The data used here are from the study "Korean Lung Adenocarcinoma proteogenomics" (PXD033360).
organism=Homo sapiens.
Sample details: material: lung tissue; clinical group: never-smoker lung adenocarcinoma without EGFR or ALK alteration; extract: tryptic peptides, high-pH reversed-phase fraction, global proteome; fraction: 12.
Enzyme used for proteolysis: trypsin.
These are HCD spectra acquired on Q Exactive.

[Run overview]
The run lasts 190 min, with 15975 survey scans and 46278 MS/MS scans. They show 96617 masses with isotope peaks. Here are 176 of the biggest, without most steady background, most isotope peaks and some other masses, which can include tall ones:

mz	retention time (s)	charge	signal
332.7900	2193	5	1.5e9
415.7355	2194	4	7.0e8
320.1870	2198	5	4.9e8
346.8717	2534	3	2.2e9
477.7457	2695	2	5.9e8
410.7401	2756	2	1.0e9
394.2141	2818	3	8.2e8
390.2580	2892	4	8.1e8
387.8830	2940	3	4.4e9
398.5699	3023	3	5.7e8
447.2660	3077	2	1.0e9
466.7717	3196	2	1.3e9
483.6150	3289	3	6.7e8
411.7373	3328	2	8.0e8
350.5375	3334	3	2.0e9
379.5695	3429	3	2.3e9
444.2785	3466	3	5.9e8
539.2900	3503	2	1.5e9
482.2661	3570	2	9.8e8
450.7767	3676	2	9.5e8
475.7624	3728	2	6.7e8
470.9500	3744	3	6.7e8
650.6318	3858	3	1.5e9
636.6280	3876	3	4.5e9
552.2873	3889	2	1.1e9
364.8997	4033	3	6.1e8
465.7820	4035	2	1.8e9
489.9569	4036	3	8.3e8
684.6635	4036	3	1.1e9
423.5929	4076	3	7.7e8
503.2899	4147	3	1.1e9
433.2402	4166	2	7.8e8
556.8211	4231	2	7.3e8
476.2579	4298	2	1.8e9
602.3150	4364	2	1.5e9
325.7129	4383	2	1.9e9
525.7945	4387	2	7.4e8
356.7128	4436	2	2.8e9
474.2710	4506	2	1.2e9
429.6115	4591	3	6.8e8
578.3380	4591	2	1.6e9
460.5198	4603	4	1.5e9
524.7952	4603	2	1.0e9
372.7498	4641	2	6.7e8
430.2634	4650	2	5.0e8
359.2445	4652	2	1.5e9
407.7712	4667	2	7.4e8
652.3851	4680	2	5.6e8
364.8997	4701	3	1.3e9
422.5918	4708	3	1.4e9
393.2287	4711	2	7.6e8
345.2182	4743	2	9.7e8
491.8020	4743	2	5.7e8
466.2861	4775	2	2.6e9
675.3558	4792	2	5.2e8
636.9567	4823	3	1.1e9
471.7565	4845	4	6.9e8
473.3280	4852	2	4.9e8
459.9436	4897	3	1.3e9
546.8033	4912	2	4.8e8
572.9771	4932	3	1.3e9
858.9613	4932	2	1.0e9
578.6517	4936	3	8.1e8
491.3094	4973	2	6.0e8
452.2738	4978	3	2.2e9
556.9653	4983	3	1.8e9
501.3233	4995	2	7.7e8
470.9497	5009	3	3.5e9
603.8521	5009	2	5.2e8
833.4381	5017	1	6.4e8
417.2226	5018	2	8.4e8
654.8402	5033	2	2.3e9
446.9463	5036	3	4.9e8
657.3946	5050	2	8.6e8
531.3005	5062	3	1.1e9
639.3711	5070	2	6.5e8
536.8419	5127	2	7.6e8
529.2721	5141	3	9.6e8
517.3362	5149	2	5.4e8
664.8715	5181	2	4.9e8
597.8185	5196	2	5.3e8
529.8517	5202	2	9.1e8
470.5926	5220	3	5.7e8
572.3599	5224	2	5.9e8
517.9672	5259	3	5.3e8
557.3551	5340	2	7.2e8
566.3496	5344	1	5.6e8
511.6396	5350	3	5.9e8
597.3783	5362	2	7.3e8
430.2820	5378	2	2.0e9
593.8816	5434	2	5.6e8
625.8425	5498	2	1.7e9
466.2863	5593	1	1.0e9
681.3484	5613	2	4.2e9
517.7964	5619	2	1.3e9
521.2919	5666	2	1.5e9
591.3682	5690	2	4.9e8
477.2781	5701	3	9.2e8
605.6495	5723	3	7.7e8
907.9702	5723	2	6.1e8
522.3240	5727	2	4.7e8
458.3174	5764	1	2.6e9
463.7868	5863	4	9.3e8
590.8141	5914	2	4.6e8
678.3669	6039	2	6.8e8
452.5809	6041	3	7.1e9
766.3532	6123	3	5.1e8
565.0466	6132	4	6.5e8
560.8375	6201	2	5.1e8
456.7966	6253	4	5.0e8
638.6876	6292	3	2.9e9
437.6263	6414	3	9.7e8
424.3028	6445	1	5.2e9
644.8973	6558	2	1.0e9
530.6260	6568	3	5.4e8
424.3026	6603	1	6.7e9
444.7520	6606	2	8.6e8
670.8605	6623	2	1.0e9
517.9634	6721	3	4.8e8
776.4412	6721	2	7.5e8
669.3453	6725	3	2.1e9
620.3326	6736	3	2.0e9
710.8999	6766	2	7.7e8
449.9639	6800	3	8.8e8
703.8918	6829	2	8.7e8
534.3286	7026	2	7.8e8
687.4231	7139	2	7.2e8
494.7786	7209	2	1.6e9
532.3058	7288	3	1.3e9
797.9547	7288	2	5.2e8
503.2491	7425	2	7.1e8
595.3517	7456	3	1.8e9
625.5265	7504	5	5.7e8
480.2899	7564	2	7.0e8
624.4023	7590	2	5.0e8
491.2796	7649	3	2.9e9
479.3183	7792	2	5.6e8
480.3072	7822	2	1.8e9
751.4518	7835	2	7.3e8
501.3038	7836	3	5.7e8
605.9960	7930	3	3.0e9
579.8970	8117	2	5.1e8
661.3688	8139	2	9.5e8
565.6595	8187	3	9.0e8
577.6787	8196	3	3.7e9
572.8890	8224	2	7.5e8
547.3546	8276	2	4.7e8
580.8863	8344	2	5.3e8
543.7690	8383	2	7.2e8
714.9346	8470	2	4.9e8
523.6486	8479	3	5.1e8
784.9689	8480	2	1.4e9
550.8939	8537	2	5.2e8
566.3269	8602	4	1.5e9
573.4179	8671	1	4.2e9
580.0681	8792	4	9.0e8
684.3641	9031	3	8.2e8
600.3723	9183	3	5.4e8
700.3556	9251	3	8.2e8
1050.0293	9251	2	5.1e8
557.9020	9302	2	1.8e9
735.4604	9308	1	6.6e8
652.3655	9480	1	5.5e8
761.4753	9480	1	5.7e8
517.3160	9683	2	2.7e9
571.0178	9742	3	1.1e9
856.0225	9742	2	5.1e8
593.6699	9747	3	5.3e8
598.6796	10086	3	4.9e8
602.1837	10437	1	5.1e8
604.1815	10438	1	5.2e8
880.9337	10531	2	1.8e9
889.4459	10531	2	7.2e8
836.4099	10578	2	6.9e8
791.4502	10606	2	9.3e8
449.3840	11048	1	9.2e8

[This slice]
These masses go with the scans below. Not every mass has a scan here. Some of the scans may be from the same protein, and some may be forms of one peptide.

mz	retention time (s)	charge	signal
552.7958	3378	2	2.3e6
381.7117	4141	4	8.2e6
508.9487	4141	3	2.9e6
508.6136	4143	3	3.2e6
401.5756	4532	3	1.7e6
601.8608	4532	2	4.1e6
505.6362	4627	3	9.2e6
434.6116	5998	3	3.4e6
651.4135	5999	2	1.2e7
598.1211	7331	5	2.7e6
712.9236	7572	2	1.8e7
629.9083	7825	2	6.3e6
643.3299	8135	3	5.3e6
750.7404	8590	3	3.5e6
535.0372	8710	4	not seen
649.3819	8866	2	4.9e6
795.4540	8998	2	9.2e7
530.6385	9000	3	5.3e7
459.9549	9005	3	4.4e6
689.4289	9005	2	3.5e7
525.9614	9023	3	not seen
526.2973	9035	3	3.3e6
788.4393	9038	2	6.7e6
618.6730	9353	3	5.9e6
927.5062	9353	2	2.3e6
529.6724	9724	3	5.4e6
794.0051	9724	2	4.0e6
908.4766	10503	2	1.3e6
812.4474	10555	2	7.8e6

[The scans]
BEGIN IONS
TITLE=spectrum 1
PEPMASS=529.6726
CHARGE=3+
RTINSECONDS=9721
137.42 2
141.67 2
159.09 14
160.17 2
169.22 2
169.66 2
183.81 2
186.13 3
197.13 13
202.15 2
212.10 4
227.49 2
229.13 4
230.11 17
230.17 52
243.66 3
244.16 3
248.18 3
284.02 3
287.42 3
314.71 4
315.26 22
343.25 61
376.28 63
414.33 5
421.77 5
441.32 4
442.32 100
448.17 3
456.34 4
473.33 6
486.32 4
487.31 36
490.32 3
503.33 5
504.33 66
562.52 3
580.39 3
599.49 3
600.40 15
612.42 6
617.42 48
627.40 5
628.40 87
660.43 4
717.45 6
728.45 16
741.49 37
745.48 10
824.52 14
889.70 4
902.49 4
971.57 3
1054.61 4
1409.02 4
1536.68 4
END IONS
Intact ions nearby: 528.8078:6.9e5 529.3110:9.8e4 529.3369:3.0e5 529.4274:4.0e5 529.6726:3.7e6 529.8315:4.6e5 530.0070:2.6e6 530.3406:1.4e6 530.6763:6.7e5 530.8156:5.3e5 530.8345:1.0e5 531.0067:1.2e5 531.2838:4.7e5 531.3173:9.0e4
Fragment ions:
376.28	y(1) +K[+229.1629]
504.33	y(2) +Q
617.42	y(3) +I
745.48	y(4) +Q
343.25	b(1) +[+229.1629]-I
628.40	b(3) +ER
314.71	b(3)^2
421.77	b(5)^2 +TL
486.32	y(2)-H2O
487.31	y(2)-NH3
244.16	y(2)-NH3^2
728.45	y(4)-NH3
824.52	b(5)-H2O
315.26	a(1)
600.40	a(3)
230.17	tag ion
First choice: [+229.1629]-IERTLQIQK[+229.1629] (prob. 95%)
From: Probable ATP-dependent RNA helicase DDX20 (DDX20, Q9UHI6)

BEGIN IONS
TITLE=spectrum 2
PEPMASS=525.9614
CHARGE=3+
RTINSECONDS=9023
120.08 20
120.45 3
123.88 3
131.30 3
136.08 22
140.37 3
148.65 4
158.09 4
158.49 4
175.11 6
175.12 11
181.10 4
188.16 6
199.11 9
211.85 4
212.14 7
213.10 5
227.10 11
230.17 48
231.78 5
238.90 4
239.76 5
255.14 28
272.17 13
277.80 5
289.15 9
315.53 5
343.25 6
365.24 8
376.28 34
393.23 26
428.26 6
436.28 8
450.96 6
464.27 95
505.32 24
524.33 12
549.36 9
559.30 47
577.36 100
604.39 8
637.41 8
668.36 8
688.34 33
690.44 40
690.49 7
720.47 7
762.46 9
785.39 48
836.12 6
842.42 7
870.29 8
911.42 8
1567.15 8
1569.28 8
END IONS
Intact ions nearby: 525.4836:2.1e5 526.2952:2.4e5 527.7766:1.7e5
Fragment ions:
175.12	y(1) +R
272.17	y(2) +P
559.30	y(4) +TW
688.34	y(5) +E
785.39	y(6) +P
393.23	b(1) +[+229.1629]-Y
464.27	b(2) +A
577.36	b(3) +I
690.44	b(4) +L
158.09	y(1)-NH3
255.14	y(2)-NH3
365.24	a(1)
436.28	a(2)
549.36	a(3)
181.10	int(TP-H2O)
199.11	int(TP)
227.10	int(PE)
136.08	immonium Y
230.17	tag ion
First choice: [+229.1629]-YAILTPETWPR (prob. 99%)
From: Unconventional myosin-If (MYO1F, O00160)

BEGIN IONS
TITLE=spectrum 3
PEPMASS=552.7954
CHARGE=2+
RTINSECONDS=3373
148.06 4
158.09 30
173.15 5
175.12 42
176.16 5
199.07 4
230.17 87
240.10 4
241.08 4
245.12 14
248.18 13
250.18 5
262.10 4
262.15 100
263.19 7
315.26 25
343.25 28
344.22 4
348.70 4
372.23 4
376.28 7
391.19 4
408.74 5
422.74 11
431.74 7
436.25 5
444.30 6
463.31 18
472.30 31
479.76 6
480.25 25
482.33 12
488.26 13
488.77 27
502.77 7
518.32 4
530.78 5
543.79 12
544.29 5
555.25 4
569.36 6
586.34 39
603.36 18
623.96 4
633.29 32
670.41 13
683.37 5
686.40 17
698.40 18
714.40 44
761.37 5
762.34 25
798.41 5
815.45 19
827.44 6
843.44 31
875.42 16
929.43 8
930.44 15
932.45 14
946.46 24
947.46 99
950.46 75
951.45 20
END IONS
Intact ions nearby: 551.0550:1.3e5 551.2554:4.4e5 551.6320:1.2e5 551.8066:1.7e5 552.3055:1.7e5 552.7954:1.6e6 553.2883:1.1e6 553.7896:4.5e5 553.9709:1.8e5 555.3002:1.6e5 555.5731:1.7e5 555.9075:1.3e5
Fragment ions:
175.12	y(1) +R
262.15	y(2) +S
391.19	y(3) +E
633.29	y(5) +NQ
762.34	y(6) +E
343.25	b(1) +[+229.1629]-L
472.30	b(2) +E
586.34	b(3) +N
714.40	b(4) +Q
843.44	b(5) +E
158.09	y(1)-NH3
245.12	y(2)-NH3
315.26	a(1)
444.30	a(2)
686.40	a(4)
815.45	a(5)
543.79	parent-H2O^2
544.29	parent-NH3^2
230.17	tag ion
First choice: [+229.1629]-LENQESR (prob. 99%)
From: Rho GTPase-activating protein 26 (ARHGAP26, Q9UNA1)

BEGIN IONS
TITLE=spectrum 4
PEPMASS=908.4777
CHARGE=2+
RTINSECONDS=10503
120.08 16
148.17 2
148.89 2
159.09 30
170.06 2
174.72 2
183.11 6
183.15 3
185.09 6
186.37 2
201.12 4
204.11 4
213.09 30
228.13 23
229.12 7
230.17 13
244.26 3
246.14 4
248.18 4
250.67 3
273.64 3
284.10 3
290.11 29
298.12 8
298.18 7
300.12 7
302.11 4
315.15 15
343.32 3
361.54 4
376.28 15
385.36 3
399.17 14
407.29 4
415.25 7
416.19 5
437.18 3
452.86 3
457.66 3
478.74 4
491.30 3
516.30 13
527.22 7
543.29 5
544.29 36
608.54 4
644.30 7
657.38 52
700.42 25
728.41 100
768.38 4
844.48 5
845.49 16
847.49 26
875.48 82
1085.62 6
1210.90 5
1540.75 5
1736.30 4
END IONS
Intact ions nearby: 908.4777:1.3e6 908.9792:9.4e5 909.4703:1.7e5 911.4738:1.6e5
Fragment ions:
246.14	y(2) +QV
644.30	y(5) +PDW
415.25	b(2) +[+229.1629]-GQ
544.29	b(3) +E
657.38	b(4) +L
728.41	b(5) +A
875.48	b(6) +F
1085.62	b(8) +PL
228.13	y(2)-H2O
229.12	y(2)-NH3
516.30	a(3)
700.42	a(5)
847.49	a(6)
183.11	int(LS-H2O)
185.09	int(SP)
201.12	int(LS)
213.09	int(PD)
298.18	int(PLS)
300.12	int(SPD)
302.11	int(DW)
315.15	int(WQ)
399.17	int(PDW)
527.22	int(PDWQ)
120.08	immonium F
159.09	immonium W
230.17	tag ion
First choice: [+229.1629]-GQELAFPLSPDWQV (prob. 99%)
From: Elongation factor 1-gamma (EEF1G, P26641)

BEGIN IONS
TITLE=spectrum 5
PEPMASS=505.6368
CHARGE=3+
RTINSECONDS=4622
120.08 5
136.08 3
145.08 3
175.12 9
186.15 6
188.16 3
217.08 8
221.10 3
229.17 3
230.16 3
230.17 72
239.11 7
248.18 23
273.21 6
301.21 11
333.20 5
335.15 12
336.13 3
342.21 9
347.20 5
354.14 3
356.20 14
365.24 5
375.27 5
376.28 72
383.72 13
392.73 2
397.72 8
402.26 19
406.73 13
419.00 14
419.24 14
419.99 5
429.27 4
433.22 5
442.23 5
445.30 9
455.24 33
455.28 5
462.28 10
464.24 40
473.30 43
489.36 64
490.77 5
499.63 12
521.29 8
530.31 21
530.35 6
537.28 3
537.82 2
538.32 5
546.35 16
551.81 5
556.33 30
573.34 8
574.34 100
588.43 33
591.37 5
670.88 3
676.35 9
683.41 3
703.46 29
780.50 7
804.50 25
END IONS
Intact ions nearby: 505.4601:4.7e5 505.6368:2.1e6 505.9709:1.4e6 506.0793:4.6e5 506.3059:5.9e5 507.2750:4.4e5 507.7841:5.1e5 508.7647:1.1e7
Fragment ions:
376.28	y(1) +K[+229.1629]
489.36	y(2) +L
588.43	y(3) +V
703.46	y(4) +D
804.50	y(5) +T
301.21	b(1) +[+229.1629]-A
402.26	b(2) +T
473.30	b(3) +A
574.34	b(4) +T
356.20	b(5)^2 +H
406.73	b(6)^2 +T
464.24	b(7)^2 +D
462.28	y(6)-H2O^2
455.28	b(3)-H2O
556.33	b(4)-H2O
347.20	b(5)-H2O^2
397.72	b(6)-H2O^2
455.24	b(7)-H2O^2
273.21	a(1)
445.30	a(3)
546.35	a(4)
499.63	parent-H2O^3
217.08	int(TD)
221.10	int(TH-H2O)
239.11	int(TH)
336.13	int(HTD-H2O)
354.14	int(HTD)
230.17	tag ion
First choice: [+229.1629]-ATATHTDVLK[+229.1629] (prob. 99%)
From: Nucleolar protein 6 (NOL6, Q9H6R4)

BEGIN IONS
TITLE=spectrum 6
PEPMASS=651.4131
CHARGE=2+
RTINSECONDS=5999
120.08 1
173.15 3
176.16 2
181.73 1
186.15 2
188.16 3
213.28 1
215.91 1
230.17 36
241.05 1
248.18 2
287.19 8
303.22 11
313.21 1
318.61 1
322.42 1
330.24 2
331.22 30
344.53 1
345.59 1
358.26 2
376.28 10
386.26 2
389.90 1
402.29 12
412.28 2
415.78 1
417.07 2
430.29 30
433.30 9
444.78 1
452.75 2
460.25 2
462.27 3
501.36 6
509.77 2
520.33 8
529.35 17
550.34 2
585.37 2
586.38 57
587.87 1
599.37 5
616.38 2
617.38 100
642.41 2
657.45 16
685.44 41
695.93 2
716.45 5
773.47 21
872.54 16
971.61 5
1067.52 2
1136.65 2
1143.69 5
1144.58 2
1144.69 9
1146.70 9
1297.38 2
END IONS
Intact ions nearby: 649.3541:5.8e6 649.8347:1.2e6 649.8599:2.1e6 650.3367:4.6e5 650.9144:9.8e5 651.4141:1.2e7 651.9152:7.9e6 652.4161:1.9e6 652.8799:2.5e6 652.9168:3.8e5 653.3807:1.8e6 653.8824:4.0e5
Fragment ions:
376.28	y(1) +K[+229.1629]
433.30	y(2) +G
520.33	y(3) +S
617.38	y(4) +P
716.45	y(5) +V
773.47	y(6) +G
872.54	y(7) +V
971.61	y(8) +V
331.22	b(1) +[+229.1629]-T
430.29	b(2) +V
529.35	b(3) +V
586.38	b(4) +G
685.44	b(5) +V
358.26	y(1)-H2O
599.37	y(4)-H2O
412.28	b(2)-H2O
303.22	a(1)
402.29	a(2)
501.36	a(3)
657.45	a(5)
642.41	parent-H2O^2
230.17	tag ion
First choice: [+229.1629]-TVVGVPSGK[+229.1629] (prob. 99%)
From: Zinc finger C2HC domain-containing protein 1A (ZC2HC1A, Q96GY0)

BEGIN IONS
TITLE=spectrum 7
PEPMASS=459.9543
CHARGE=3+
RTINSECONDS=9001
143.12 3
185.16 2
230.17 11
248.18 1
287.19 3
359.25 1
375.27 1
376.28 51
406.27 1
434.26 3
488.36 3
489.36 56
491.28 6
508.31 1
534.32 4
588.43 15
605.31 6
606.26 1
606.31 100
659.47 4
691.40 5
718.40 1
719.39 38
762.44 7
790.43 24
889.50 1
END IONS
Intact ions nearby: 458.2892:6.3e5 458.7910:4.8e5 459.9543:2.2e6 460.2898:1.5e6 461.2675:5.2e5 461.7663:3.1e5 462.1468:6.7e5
Fragment ions:
376.28	y(1) +K[+229.1629]
489.36	y(2) +L
588.43	y(3) +V
659.47	y(4) +A
287.19	b(1) +[+229.1629]-G
434.26	b(2) +F
491.28	b(3) +G
606.31	b(4) +D
719.39	b(5) +L
790.43	b(6) +A
889.50	b(7) +V
359.25	y(1)-NH3
406.27	a(2)
691.40	a(5)
762.44	a(6)
230.17	tag ion
First choice: [+229.1629]-GFGDLAVLK[+229.1629] (prob. 99%)
From: Unconventional myosin-If (MYO1F, O00160) (or a close relative)

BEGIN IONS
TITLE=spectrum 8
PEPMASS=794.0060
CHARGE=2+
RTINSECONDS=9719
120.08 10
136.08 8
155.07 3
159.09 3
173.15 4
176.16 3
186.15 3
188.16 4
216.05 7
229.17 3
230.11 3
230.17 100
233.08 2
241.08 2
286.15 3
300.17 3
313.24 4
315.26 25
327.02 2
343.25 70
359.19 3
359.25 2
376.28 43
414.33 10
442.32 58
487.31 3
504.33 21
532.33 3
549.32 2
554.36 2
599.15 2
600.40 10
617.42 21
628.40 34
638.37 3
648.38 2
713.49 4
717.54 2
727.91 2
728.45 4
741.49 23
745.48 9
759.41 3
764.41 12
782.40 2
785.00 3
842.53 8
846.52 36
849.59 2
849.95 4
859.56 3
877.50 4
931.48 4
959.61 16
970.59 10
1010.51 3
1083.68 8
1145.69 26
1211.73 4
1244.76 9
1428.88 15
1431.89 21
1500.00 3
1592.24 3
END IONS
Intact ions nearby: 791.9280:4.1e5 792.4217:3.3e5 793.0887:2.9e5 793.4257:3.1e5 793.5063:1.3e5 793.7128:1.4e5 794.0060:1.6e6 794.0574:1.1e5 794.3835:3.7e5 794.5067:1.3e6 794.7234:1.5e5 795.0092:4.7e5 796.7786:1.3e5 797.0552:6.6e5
Same neutral mass as scan 1, at another charge and at about the same time. Shared peaks include that scan's b(1), b(3), y(1), y(2), y(3) and y(4).
Fragment ions:
376.28	y(1) +K[+229.1629]
504.33	y(2) +Q
617.42	y(3) +I
745.48	y(4) +Q
959.61	y(6) +TL
1244.76	y(8) +ER
343.25	b(1) +[+229.1629]-I
628.40	b(3) +ER
842.53	b(5) +TL
970.59	b(6) +Q
1083.68	b(7) +I
1211.73	b(8) +Q
359.25	y(1)-NH3
487.31	y(2)-NH3
728.45	y(4)-NH3
315.26	a(1)
600.40	a(3)
785.00	parent-H2O^2
230.17	tag ion
First choice: [+229.1629]-IERTLQIQK[+229.1629] (prob. 98%)
From: Probable ATP-dependent RNA helicase DDX20 (DDX20, Q9UHI6)

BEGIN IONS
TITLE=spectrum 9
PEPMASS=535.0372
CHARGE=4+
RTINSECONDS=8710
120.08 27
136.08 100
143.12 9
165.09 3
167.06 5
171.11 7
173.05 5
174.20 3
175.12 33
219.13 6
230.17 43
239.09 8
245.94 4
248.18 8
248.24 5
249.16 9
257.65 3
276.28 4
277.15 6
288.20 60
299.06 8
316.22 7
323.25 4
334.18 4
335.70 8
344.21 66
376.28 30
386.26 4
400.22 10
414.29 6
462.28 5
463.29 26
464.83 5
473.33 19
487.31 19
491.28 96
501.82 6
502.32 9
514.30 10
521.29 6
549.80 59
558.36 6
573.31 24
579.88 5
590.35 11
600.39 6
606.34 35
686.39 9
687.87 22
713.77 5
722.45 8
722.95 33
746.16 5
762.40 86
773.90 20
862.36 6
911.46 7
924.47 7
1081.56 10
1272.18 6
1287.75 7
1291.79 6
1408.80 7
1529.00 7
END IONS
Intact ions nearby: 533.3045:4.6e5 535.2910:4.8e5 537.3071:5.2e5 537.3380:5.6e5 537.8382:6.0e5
Fragment ions:
175.12	y(1) +R
288.20	y(2) +L
514.30	y(4) +PE
257.65	y(4)^2
335.70	y(5)^2 +R
400.22	y(6)^2 +E
521.29	y(8)^2 +LE
549.80	y(9)^2 +G
606.34	y(10)^2 +L
687.87	y(11)^2 +Y
773.90	y(13)^2 +GD
344.21	b(1) +[+229.1629]-N
491.28	b(2) +F
590.35	b(3) +V
762.40	b(5) +GD
911.46	y(7)-NH3
1081.56	y(9)-NH3
316.22	a(1)
463.29	a(2)
143.12	int(LG-CO)
171.11	int(LG)
173.05	int(GD)
249.16	int(YL-CO)
277.15	int(YL)
334.18	int(YLG)
120.08	immonium F
136.08	immonium Y
230.17	tag ion
First choice: [+229.1629]-NFVGDYLGLEERPELR isolated at M+1 (prob. 99%)
From: Unconventional myosin-If (MYO1F, O00160)

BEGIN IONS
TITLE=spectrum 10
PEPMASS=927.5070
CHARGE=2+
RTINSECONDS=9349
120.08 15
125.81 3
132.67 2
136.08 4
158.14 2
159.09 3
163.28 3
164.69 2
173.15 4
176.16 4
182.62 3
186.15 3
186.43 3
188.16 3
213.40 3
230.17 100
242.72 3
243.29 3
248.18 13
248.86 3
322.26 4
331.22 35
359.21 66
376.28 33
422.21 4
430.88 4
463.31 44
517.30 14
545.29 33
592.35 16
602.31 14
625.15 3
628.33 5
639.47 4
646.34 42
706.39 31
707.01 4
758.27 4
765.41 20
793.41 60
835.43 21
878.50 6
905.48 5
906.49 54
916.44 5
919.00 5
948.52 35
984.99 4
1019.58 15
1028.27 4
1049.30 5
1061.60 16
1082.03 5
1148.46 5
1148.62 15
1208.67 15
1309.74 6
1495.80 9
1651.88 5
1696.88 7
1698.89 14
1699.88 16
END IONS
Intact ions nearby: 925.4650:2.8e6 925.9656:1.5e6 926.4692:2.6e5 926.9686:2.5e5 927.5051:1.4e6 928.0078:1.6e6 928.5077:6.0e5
Fragment ions:
376.28	y(1) +K[+229.1629]
463.31	y(2) +S
592.35	y(3) +E
706.39	y(4) +N
835.43	y(5) +E
948.52	y(6) +I
1061.60	y(7) +I
1208.67	y(8) +F
1495.80	y(10) +WT
359.21	b(1) +[+229.1629]-E
545.29	b(2) +W
646.34	b(3) +T
793.41	b(4) +F
906.49	b(5) +I
1019.58	b(6) +I
1148.62	b(7) +E
628.33	b(3)-H2O
331.22	a(1)
517.30	a(2)
765.41	a(4)
878.50	a(5)
919.00	parent-NH3^2
120.08	immonium F
159.09	immonium W
230.17	tag ion
First choice: [+229.1629]-EWTFIIENESK[+229.1629] (prob. 99%)
From: EH domain-binding protein 1-like protein 1 (EHBP1L1, Q8N3D4)

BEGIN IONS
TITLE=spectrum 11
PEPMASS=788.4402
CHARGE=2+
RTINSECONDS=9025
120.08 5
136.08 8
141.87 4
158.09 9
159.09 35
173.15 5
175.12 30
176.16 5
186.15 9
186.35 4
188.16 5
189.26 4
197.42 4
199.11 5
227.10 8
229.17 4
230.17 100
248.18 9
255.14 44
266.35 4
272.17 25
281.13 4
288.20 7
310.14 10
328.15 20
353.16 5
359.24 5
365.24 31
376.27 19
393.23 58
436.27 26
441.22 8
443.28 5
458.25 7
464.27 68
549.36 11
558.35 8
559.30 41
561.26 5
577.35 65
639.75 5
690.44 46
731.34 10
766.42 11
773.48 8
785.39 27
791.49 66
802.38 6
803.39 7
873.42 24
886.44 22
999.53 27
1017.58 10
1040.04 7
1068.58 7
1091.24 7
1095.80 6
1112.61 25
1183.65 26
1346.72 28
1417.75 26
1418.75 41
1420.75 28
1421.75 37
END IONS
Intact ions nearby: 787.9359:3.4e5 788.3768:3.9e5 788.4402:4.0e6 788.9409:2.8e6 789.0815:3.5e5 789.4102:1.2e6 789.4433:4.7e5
Same neutral mass as scan 2, in a different charge state and at about the same time. Shared peaks include that scan's b(1), b(2), b(3), b(4), y(1), y(2), y(4) and y(6).
Fragment ions:
175.12	y(1) +R
272.17	y(2) +P
458.25	y(3) +W
559.30	y(4) +T
785.39	y(6) +PE
886.44	y(7) +T
999.53	y(8) +L
1112.61	y(9) +I
1183.65	y(10) +A
393.23	b(1) +[+229.1629]-Y
464.27	b(2) +A
577.35	b(3) +I
690.44	b(4) +L
791.49	b(5) +T
1017.58	b(7) +PE
158.09	y(1)-NH3
255.14	y(2)-NH3
441.22	y(3)-NH3
773.48	b(5)-H2O
365.24	a(1)
436.27	a(2)
549.36	a(3)
199.11	int(TP)
227.10	int(PE)
310.14	int(TPE-H2O)
328.15	int(TPE)
136.08	immonium Y
159.09	immonium W
230.17	tag ion
First choice: [+229.1629]-YAILTPETWPR (prob. 99%)
From: Unconventional myosin-If (MYO1F, O00160)

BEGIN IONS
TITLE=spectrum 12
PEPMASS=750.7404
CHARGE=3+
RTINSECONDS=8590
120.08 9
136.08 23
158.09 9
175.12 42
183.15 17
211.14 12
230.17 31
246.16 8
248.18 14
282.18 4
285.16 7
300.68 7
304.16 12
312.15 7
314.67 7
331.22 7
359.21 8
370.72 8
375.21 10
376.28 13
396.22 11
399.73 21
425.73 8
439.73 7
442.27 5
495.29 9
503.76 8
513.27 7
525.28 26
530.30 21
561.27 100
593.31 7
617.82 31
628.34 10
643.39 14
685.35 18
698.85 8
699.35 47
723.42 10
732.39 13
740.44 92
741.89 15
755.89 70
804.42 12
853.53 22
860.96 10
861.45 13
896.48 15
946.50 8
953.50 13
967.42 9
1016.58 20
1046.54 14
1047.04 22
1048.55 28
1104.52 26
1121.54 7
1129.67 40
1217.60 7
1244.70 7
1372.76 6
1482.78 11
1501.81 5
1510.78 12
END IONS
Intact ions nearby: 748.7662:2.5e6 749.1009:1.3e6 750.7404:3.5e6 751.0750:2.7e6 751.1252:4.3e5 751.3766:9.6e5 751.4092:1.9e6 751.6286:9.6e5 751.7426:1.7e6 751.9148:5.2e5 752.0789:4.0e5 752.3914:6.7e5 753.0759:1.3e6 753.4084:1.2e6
Fragment ions:
175.12	y(1) +R
246.16	y(2) +A
530.30	y(5) +ANV
643.39	y(6) +I
740.44	y(7) +P
370.72	y(7)^2
853.53	y(8) +L
1016.58	y(9) +Y
1129.67	y(10) +I
1244.70	y(11) +D
1372.76	y(12) +Q
1501.81	y(13) +E
946.50	y(16)^2 +SFR
359.21	b(1) +[+229.1629]-E
593.31	b(3) +SF
375.21	b(4)^2 +R
439.73	b(5)^2 +E
503.76	b(6)^2 +Q
1121.54	b(7) +D
561.27	b(7)^2
617.82	b(8)^2 +I
699.35	b(9)^2 +Y
1510.78	b(10) +L
755.89	b(10)^2
804.42	b(11)^2 +P
860.96	b(12)^2 +I
896.48	b(13)^2 +A
953.50	b(14)^2 +N
158.09	y(1)-NH3
513.27	y(5)-NH3
723.42	y(7)-NH3
732.39	b(4)-NH3
1104.52	b(7)-NH3
1217.60	b(8)-NH3
331.22	a(1)
1482.78	a(10)
183.15	int(LP-CO)
211.14	int(LP)
282.18	int(PIA)
285.16	int(ANV)
396.22	int(PIAN)
495.29	int(PIANV)
120.08	immonium F
136.08	immonium Y
230.17	tag ion
861.45	b(12)^2 iso1
First choice: [+229.1629]-ESFREQDIYLPIANVAR (prob. 99%)
From: Nuclear transcription factor Y subunit beta (NFYB, P25208)

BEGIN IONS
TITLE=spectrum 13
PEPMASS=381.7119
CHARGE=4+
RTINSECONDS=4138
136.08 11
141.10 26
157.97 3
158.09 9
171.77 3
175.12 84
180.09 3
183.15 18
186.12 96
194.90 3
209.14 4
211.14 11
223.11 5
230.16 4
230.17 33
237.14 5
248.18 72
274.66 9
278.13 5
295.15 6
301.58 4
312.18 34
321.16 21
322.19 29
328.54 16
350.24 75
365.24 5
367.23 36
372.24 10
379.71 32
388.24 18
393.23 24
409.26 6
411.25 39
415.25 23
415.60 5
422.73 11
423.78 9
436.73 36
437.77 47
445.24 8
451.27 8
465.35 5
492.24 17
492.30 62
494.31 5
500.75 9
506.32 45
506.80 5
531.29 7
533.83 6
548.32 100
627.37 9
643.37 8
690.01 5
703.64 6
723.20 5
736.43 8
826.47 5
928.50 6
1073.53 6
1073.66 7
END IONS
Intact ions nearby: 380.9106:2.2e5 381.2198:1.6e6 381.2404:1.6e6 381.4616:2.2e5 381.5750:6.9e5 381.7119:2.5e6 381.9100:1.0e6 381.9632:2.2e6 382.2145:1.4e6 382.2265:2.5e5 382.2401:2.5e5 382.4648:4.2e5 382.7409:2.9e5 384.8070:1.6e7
Fragment ions:
175.12	y(1) +R
312.18	y(2) +H
411.25	y(3) +V
393.23	b(1) +[+229.1629]-Y
506.32	b(2) +L
643.37	b(3) +H
322.19	b(3)^2
379.71	b(4)^2 +D
436.73	b(5)^2 +N
500.75	b(6)^2 +Q
158.09	y(1)-NH3
295.15	y(2)-NH3
492.24	b(6)-NH3^2
365.24	a(1)
136.08	immonium Y
230.17	tag ion
First choice: [+229.1629]-YLHDNQIVHR (prob. 99%)
From: Mitogen-activated protein kinase kinase kinase 5 (MAP3K5, Q99683)

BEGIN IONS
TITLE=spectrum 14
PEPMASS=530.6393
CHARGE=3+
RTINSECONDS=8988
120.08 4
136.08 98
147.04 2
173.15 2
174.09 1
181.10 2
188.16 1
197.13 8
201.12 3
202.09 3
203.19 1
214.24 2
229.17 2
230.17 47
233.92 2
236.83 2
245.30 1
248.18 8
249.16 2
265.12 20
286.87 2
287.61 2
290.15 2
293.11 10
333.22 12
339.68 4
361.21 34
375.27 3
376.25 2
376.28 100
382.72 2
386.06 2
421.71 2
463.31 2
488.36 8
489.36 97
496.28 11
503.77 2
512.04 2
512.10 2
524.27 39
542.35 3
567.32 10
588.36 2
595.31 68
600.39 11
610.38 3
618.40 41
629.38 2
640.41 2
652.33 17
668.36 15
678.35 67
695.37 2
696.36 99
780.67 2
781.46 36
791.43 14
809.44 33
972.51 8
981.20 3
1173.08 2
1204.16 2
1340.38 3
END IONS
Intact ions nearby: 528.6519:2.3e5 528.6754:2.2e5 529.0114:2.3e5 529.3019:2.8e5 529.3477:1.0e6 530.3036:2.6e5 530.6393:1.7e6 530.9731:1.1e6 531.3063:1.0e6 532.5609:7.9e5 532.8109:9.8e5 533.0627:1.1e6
Fragment ions:
376.28	y(1) +K[+229.1629]
489.36	y(2) +L
618.40	y(3) +E
781.46	y(4) +Y
361.21	b(1) +[+229.1629]-M
524.27	b(2) +Y
595.31	b(3) +A
696.36	b(4) +T
809.44	b(5) +I
972.51	b(6) +Y
600.39	y(3)-H2O
382.72	y(4)-NH3^2
678.35	b(4)-H2O
791.43	b(5)-H2O
333.22	a(1)
496.28	a(2)
567.32	a(3)
668.36	a(4)
265.12	int(YE-CO)
293.11	int(YE)
136.08	immonium Y
230.17	tag ion
First choice: [+229.1629]-MYATIYELK[+229.1629] (prob. 99%)
From: Neutrophil gelatinase-associated lipocalin (LCN2, P80188)

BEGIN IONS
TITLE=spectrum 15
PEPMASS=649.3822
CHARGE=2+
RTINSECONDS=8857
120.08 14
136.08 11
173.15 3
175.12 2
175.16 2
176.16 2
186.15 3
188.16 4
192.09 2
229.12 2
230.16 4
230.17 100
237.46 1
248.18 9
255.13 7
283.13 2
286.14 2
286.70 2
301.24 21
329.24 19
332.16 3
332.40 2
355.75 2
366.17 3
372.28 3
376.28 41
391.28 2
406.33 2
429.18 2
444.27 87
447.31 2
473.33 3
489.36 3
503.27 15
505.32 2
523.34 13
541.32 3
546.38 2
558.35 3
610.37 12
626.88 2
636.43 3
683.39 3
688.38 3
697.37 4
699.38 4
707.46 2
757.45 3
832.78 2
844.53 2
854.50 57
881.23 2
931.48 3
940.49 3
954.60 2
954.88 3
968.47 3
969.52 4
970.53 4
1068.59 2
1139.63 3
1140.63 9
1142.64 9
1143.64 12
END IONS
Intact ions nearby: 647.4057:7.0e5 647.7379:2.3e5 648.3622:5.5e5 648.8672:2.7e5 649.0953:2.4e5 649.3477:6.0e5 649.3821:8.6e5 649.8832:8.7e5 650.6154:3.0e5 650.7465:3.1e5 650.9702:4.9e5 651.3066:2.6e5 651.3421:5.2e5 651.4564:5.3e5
Fragment ions:
376.28	y(1) +K[+229.1629]
523.34	y(2) +F
610.37	y(3) +S
757.45	y(4) +F
854.50	y(5) +P
969.52	y(6) +D
329.24	b(1) +[+229.1629]-V
444.27	b(2) +D
541.32	b(3) +P
688.38	b(4) +F
301.24	a(1)
332.16	int(PFS)
120.08	immonium F
230.17	tag ion
970.53	y(6) iso1
First choice: [+229.1629]-VDPFSFK[+229.1629] (prob. 99%)
From: Mitogen-activated protein kinase kinase kinase 5 (MAP3K5, Q99683)

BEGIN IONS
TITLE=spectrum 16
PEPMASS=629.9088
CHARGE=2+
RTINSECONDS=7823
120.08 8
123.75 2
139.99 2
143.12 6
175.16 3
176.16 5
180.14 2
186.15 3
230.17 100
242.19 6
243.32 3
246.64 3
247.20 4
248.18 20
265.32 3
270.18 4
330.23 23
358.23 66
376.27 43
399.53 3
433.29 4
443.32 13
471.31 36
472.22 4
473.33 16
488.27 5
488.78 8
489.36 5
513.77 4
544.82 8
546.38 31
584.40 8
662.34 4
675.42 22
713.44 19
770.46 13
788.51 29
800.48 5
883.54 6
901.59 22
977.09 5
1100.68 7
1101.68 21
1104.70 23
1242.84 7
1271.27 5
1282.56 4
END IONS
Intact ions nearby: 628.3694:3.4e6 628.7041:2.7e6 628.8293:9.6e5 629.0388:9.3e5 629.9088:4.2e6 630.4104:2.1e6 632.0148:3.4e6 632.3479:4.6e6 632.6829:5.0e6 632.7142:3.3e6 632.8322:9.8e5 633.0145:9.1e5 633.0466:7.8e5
Fragment ions:
376.27	y(1) +K[+229.1629]
489.36	y(2) +L
546.38	y(3) +G
675.42	y(4) +E
788.51	y(5) +L
901.59	y(6) +I
358.23	b(1) +[+229.1629]-Q
471.31	b(2) +I
584.40	b(3) +L
713.44	b(4) +E
770.46	b(5) +G
883.54	b(6) +L
330.23	a(1)
443.32	a(2)
230.17	tag ion
First choice: [+229.1629]-QILEGLK[+229.1629] (prob. 99%)
From: Mitogen-activated protein kinase kinase kinase 5 (MAP3K5, Q99683) (or a close relative)

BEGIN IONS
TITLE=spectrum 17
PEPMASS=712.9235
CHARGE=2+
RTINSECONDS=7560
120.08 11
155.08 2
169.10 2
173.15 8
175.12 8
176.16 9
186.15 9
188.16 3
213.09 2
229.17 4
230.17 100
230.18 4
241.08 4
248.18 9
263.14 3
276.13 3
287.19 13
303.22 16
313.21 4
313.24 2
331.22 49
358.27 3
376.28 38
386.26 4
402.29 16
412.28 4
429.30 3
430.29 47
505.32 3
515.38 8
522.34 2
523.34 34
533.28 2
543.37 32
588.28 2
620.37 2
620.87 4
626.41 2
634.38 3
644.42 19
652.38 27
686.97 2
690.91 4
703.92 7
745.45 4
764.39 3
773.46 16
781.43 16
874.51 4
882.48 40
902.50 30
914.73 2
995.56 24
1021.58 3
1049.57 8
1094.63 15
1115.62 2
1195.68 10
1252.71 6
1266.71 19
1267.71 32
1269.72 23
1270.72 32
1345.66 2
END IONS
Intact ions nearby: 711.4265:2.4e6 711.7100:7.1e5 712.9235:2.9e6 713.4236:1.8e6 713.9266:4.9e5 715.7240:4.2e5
Fragment ions:
376.28	y(1) +K[+229.1629]
523.34	y(2) +F
652.38	y(3) +E
781.43	y(4) +E
882.48	y(5) +T
995.56	y(6) +I
1094.63	y(7) +V
331.22	b(1) +[+229.1629]-T
430.29	b(2) +V
543.37	b(3) +I
644.42	b(4) +T
773.46	b(5) +E
902.50	b(6) +E
1049.57	b(7) +F
358.27	y(1)-H2O
634.38	y(3)-H2O
412.28	b(2)-H2O
626.41	b(4)-H2O
303.22	a(1)
402.29	a(2)
515.38	a(3)
874.51	a(6)
1021.58	a(7)
703.92	parent-H2O^2
120.08	immonium F
230.17	tag ion
First choice: [+229.1629]-TVITEEFK[+229.1629] (prob. 99%)
From: Far upstream element-binding protein 3 (FUBP3, Q96I24)

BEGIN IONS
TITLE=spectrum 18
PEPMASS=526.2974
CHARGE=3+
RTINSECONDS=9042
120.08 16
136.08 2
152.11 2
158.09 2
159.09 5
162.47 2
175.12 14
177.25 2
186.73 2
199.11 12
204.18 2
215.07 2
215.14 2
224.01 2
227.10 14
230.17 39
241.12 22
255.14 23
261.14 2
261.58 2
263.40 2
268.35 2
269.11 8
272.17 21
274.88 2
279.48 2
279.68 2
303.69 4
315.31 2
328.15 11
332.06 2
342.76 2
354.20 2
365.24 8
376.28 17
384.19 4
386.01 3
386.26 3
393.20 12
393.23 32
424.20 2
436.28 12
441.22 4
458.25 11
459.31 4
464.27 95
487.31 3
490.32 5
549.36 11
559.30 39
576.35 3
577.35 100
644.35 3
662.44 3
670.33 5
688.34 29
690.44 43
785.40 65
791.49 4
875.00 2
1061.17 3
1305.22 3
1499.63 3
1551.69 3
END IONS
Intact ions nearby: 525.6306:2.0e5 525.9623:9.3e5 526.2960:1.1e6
Fragment ions:
175.12	y(1) +R
272.17	y(2) +P
458.25	y(3) +W
559.30	y(4) +T
688.34	y(5) +E
785.40	y(6) +P
393.20	y(6)^2
393.23	b(1) +[+229.1629]-Y
464.27	b(2) +A
577.35	b(3) +I
690.44	b(4) +L
791.49	b(5) +T
158.09	y(1)-NH3
255.14	y(2)-NH3
441.22	y(3)-NH3
670.33	y(5)-H2O
384.19	y(6)-H2O^2
365.24	a(1)
436.28	a(2)
549.36	a(3)
662.44	a(4)
199.11	int(TP)
215.14	int(LT)
227.10	int(PE)
328.15	int(TPE)
136.08	immonium Y
159.09	immonium W
230.17	tag ion
First choice: [+229.1629]-YAILTPETWPR isolated at M+1 (prob. 99%)
From: Unconventional myosin-If (MYO1F, O00160)

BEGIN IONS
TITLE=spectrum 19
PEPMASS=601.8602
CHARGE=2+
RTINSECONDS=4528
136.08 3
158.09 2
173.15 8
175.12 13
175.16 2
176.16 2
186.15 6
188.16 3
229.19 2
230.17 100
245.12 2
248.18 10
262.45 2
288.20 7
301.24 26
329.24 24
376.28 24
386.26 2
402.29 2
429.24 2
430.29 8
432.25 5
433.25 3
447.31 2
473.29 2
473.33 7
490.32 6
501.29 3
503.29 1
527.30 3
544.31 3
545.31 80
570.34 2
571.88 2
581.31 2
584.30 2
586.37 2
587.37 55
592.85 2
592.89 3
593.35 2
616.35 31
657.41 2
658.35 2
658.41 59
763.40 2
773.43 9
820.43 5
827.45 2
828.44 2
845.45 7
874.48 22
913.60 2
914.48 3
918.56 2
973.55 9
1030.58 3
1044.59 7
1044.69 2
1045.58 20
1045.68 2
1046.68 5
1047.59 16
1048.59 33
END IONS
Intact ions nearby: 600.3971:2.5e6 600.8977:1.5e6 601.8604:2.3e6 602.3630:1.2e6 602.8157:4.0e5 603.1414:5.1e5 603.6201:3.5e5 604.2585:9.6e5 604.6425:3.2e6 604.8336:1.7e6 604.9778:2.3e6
Fragment ions:
376.28	y(1) +K[+229.1629]
490.32	y(2) +N
587.37	y(3) +P
658.41	y(4) +A
773.43	y(5) +D
874.48	y(6) +T
329.24	b(1) +[+229.1629]-V
430.29	b(2) +T
545.31	b(3) +D
616.35	b(4) +A
827.45	b(6) +PN
473.29	y(2)-NH3
570.34	y(3)-NH3
527.30	b(3)-H2O
301.24	a(1)
402.29	a(2)
593.35	parent-NH3^2
230.17	tag ion
First choice: [+229.1629]-VTDAPNK[+229.1629] (prob. 99%)
From: C-Jun-amino-terminal kinase-interacting protein 4 (SPAG9, O60271)

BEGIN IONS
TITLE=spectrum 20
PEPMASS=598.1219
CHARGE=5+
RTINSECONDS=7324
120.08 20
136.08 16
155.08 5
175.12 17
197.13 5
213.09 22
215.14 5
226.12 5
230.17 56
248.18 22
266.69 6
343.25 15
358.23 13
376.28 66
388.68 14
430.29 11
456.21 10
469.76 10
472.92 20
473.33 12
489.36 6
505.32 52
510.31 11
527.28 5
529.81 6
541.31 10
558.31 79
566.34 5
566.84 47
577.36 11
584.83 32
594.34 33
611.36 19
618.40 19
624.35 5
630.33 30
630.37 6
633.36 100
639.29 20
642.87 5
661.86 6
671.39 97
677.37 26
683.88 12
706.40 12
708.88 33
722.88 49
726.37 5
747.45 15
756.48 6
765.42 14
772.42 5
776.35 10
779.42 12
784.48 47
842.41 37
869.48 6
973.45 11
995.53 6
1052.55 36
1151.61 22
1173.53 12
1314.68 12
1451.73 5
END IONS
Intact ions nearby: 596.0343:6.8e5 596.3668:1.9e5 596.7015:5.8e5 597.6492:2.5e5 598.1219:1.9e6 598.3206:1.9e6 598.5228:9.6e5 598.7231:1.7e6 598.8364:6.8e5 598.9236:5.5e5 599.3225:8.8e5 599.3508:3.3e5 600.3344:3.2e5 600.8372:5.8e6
Fragment ions:
175.12	y(1) +R
510.31	y(4) +HVV
611.36	y(5) +T
469.76	y(8)^2 +PTE
995.53	y(9) +G
1052.55	y(10) +G
1151.61	y(11) +V
1314.68	y(12) +Y
1451.73	y(13) +H
726.37	y(13)^2
358.23	b(1) +[+229.1629]-Q
558.31	b(3) +AE
671.39	b(4) +L
784.48	b(5) +L
594.34	y(5)-NH3
756.48	a(5)
226.12	int(PGA)
639.29	int(PGAEFH)
120.08	immonium F
136.08	immonium Y
230.17	tag ion
First choice: [+229.1629]-QAELLLPGAEFHHYVGGPTETHVVR (prob. 99%)
From: Tripeptidyl-peptidase 1 (TPP1, O14773)

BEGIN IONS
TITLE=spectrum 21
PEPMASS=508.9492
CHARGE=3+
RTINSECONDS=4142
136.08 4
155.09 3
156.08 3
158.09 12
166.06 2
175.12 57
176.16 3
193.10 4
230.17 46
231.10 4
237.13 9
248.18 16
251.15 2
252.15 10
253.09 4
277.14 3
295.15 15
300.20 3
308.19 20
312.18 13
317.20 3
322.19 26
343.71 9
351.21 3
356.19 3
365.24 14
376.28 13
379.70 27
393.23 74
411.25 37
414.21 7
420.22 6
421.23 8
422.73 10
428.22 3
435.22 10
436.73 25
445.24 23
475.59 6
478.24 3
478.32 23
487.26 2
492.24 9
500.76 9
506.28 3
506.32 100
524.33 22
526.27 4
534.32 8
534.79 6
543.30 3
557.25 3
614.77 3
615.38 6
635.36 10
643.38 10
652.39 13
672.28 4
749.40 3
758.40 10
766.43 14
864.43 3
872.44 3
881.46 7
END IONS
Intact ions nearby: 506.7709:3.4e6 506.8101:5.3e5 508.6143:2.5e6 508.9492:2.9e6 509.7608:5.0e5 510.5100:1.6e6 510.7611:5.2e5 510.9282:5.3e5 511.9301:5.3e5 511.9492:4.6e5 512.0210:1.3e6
Fragment ions:
175.12	y(1) +R
312.18	y(2) +H
411.25	y(3) +V
524.33	y(4) +I
652.39	y(5) +Q
766.43	y(6) +N
881.46	y(7) +D
393.23	b(1) +[+229.1629]-Y
506.32	b(2) +L
643.38	b(3) +H
322.19	b(3)^2
758.40	b(4) +D
379.70	b(4)^2
872.44	b(5) +N
436.73	b(5)^2
500.76	b(6)^2 +Q
158.09	y(1)-NH3
295.15	y(2)-NH3
635.36	y(5)-NH3
749.40	y(6)-NH3
864.43	y(7)-NH3
428.22	b(5)-NH3^2
492.24	b(6)-NH3^2
365.24	a(1)
478.32	a(2)
615.38	a(3)
237.13	int(VH)
251.15	int(LH)
253.09	int(HD)
356.19	int(NQI)
136.08	immonium Y
230.17	tag ion
First choice: [+229.1629]-YLHDNQIVHR isolated at M+1 (prob. 99%)
From: Mitogen-activated protein kinase kinase kinase 5 (MAP3K5, Q99683)

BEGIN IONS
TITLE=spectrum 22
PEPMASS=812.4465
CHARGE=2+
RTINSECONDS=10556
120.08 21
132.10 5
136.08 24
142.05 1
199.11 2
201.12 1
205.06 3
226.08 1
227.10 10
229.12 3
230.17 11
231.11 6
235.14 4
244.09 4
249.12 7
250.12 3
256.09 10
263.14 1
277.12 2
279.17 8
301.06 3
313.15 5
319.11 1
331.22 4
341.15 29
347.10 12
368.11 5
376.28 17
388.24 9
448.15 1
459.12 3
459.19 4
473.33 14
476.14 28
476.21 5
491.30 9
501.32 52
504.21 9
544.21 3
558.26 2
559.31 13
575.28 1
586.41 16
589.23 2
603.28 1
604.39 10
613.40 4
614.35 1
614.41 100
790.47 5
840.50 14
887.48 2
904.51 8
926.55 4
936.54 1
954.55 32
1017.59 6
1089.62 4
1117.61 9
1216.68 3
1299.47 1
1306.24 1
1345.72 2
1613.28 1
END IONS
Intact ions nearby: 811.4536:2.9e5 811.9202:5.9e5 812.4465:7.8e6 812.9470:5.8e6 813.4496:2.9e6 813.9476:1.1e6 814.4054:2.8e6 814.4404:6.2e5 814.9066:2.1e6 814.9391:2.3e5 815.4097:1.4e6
Fragment ions:
132.10	y(1) +L
279.17	y(2) +F
331.22	b(1) +[+229.1629]-T
388.24	b(2) +G
501.32	b(3) +L
614.41	b(4) +I
840.50	b(6) +PE
954.55	b(7) +N
1117.61	b(8) +Y
1216.68	b(9) +V
1345.72	b(10) +E
936.54	b(7)-H2O
473.33	a(3)
586.41	a(4)
926.55	a(7)
1089.62	a(8)
199.11	int(PE-CO)
201.12	int(VE-CO)
226.08	int(EN-H2O)
227.10	int(PE)
229.12	int(VE)
235.14	int(YV-CO)
244.09	int(EN)
249.12	int(EF-CO)
263.14	int(YV)
277.12	int(EF)
341.15	int(PEN)
504.21	int(PENY)
603.28	int(PENYV)
120.08	immonium F
136.08	immonium Y
230.17	tag ion
First choice: [+229.1629]-TGLIPENYVEFL (prob. 99%)
From: Rho GTPase-activating protein 26 (ARHGAP26, Q9UNA1)

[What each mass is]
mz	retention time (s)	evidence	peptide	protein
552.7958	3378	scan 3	[+229.1629]-LENQESR	ARHGAP26
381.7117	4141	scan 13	[+229.1629]-YLHDNQIVHR	MAP3K5
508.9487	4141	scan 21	[+229.1629]-YLHDNQIVHR isolated at M+1	MAP3K5
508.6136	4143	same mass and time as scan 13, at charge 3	[+229.1629]-YLHDNQIVHR	MAP3K5
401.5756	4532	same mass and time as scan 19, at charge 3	[+229.1629]-VTDAPNK[+229.1629]	SPAG9
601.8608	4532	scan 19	[+229.1629]-VTDAPNK[+229.1629]	SPAG9
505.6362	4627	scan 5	[+229.1629]-ATATHTDVLK[+229.1629]	NOL6
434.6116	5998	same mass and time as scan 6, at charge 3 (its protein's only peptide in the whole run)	[+229.1629]-TVVGVPSGK[+229.1629]	ZC2HC1A (rests on one peptide)
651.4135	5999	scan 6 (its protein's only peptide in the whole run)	[+229.1629]-TVVGVPSGK[+229.1629]	ZC2HC1A (rests on one peptide)
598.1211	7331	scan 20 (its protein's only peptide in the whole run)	[+229.1629]-QAELLLPGAEFHHYVGGPTETHVVR	TPP1 (rests on one peptide)
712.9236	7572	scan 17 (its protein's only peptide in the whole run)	[+229.1629]-TVITEEFK[+229.1629]	FUBP3 (rests on one peptide)
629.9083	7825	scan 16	[+229.1629]-QILEGLK[+229.1629]	MAP3K5 (or a close relative)
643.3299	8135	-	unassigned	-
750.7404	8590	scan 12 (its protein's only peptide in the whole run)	[+229.1629]-ESFREQDIYLPIANVAR	NFYB (rests on one peptide)
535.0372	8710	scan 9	[+229.1629]-NFVGDYLGLEERPELR isolated at M+1	MYO1F
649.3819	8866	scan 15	[+229.1629]-VDPFSFK[+229.1629]	MAP3K5
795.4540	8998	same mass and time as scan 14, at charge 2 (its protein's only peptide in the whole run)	[+229.1629]-MYATIYELK[+229.1629]	LCN2 (rests on one peptide)
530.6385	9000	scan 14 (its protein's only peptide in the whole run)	[+229.1629]-MYATIYELK[+229.1629]	LCN2 (rests on one peptide)
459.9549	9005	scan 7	[+229.1629]-GFGDLAVLK[+229.1629]	MYO1F (or a close relative)
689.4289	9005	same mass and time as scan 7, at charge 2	[+229.1629]-GFGDLAVLK[+229.1629]	MYO1F (or a close relative)
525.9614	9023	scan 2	[+229.1629]-YAILTPETWPR	MYO1F
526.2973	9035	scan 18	[+229.1629]-YAILTPETWPR isolated at M+1	MYO1F
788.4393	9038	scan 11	[+229.1629]-YAILTPETWPR	MYO1F
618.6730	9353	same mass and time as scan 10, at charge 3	[+229.1629]-EWTFIIENESK[+229.1629]	EHBP1L1
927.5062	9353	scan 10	[+229.1629]-EWTFIIENESK[+229.1629]	EHBP1L1
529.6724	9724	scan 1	[+229.1629]-IERTLQIQK[+229.1629]	DDX20
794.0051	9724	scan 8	[+229.1629]-IERTLQIQK[+229.1629]	DDX20
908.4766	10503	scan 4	[+229.1629]-GQELAFPLSPDWQV	EEF1G
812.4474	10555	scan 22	[+229.1629]-TGLIPENYVEFL	ARHGAP26

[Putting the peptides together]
- Scans 2, 7, 9, 11 and 18: 3 peptides of Unconventional myosin-If (MYO1F, O00160). These scans cover residues 634-644, 738-753 and 897-905 of its 1098 residues. 1 of the peptides could also come from a close relative.
- Scans 3 and 22: 2 peptides of Rho GTPase-activating protein 26 (ARHGAP26, Q9UNA1). These scans cover residues 479-485 and 803-814 of its 814 residues.
- Scans 13, 15, 16 and 21: 3 peptides of Mitogen-activated protein kinase kinase kinase 5 (MAP3K5, Q99683). These scans cover residues 786-802 and 993-999 of its 1374 residues. 1 of the peptides could also come from a close relative.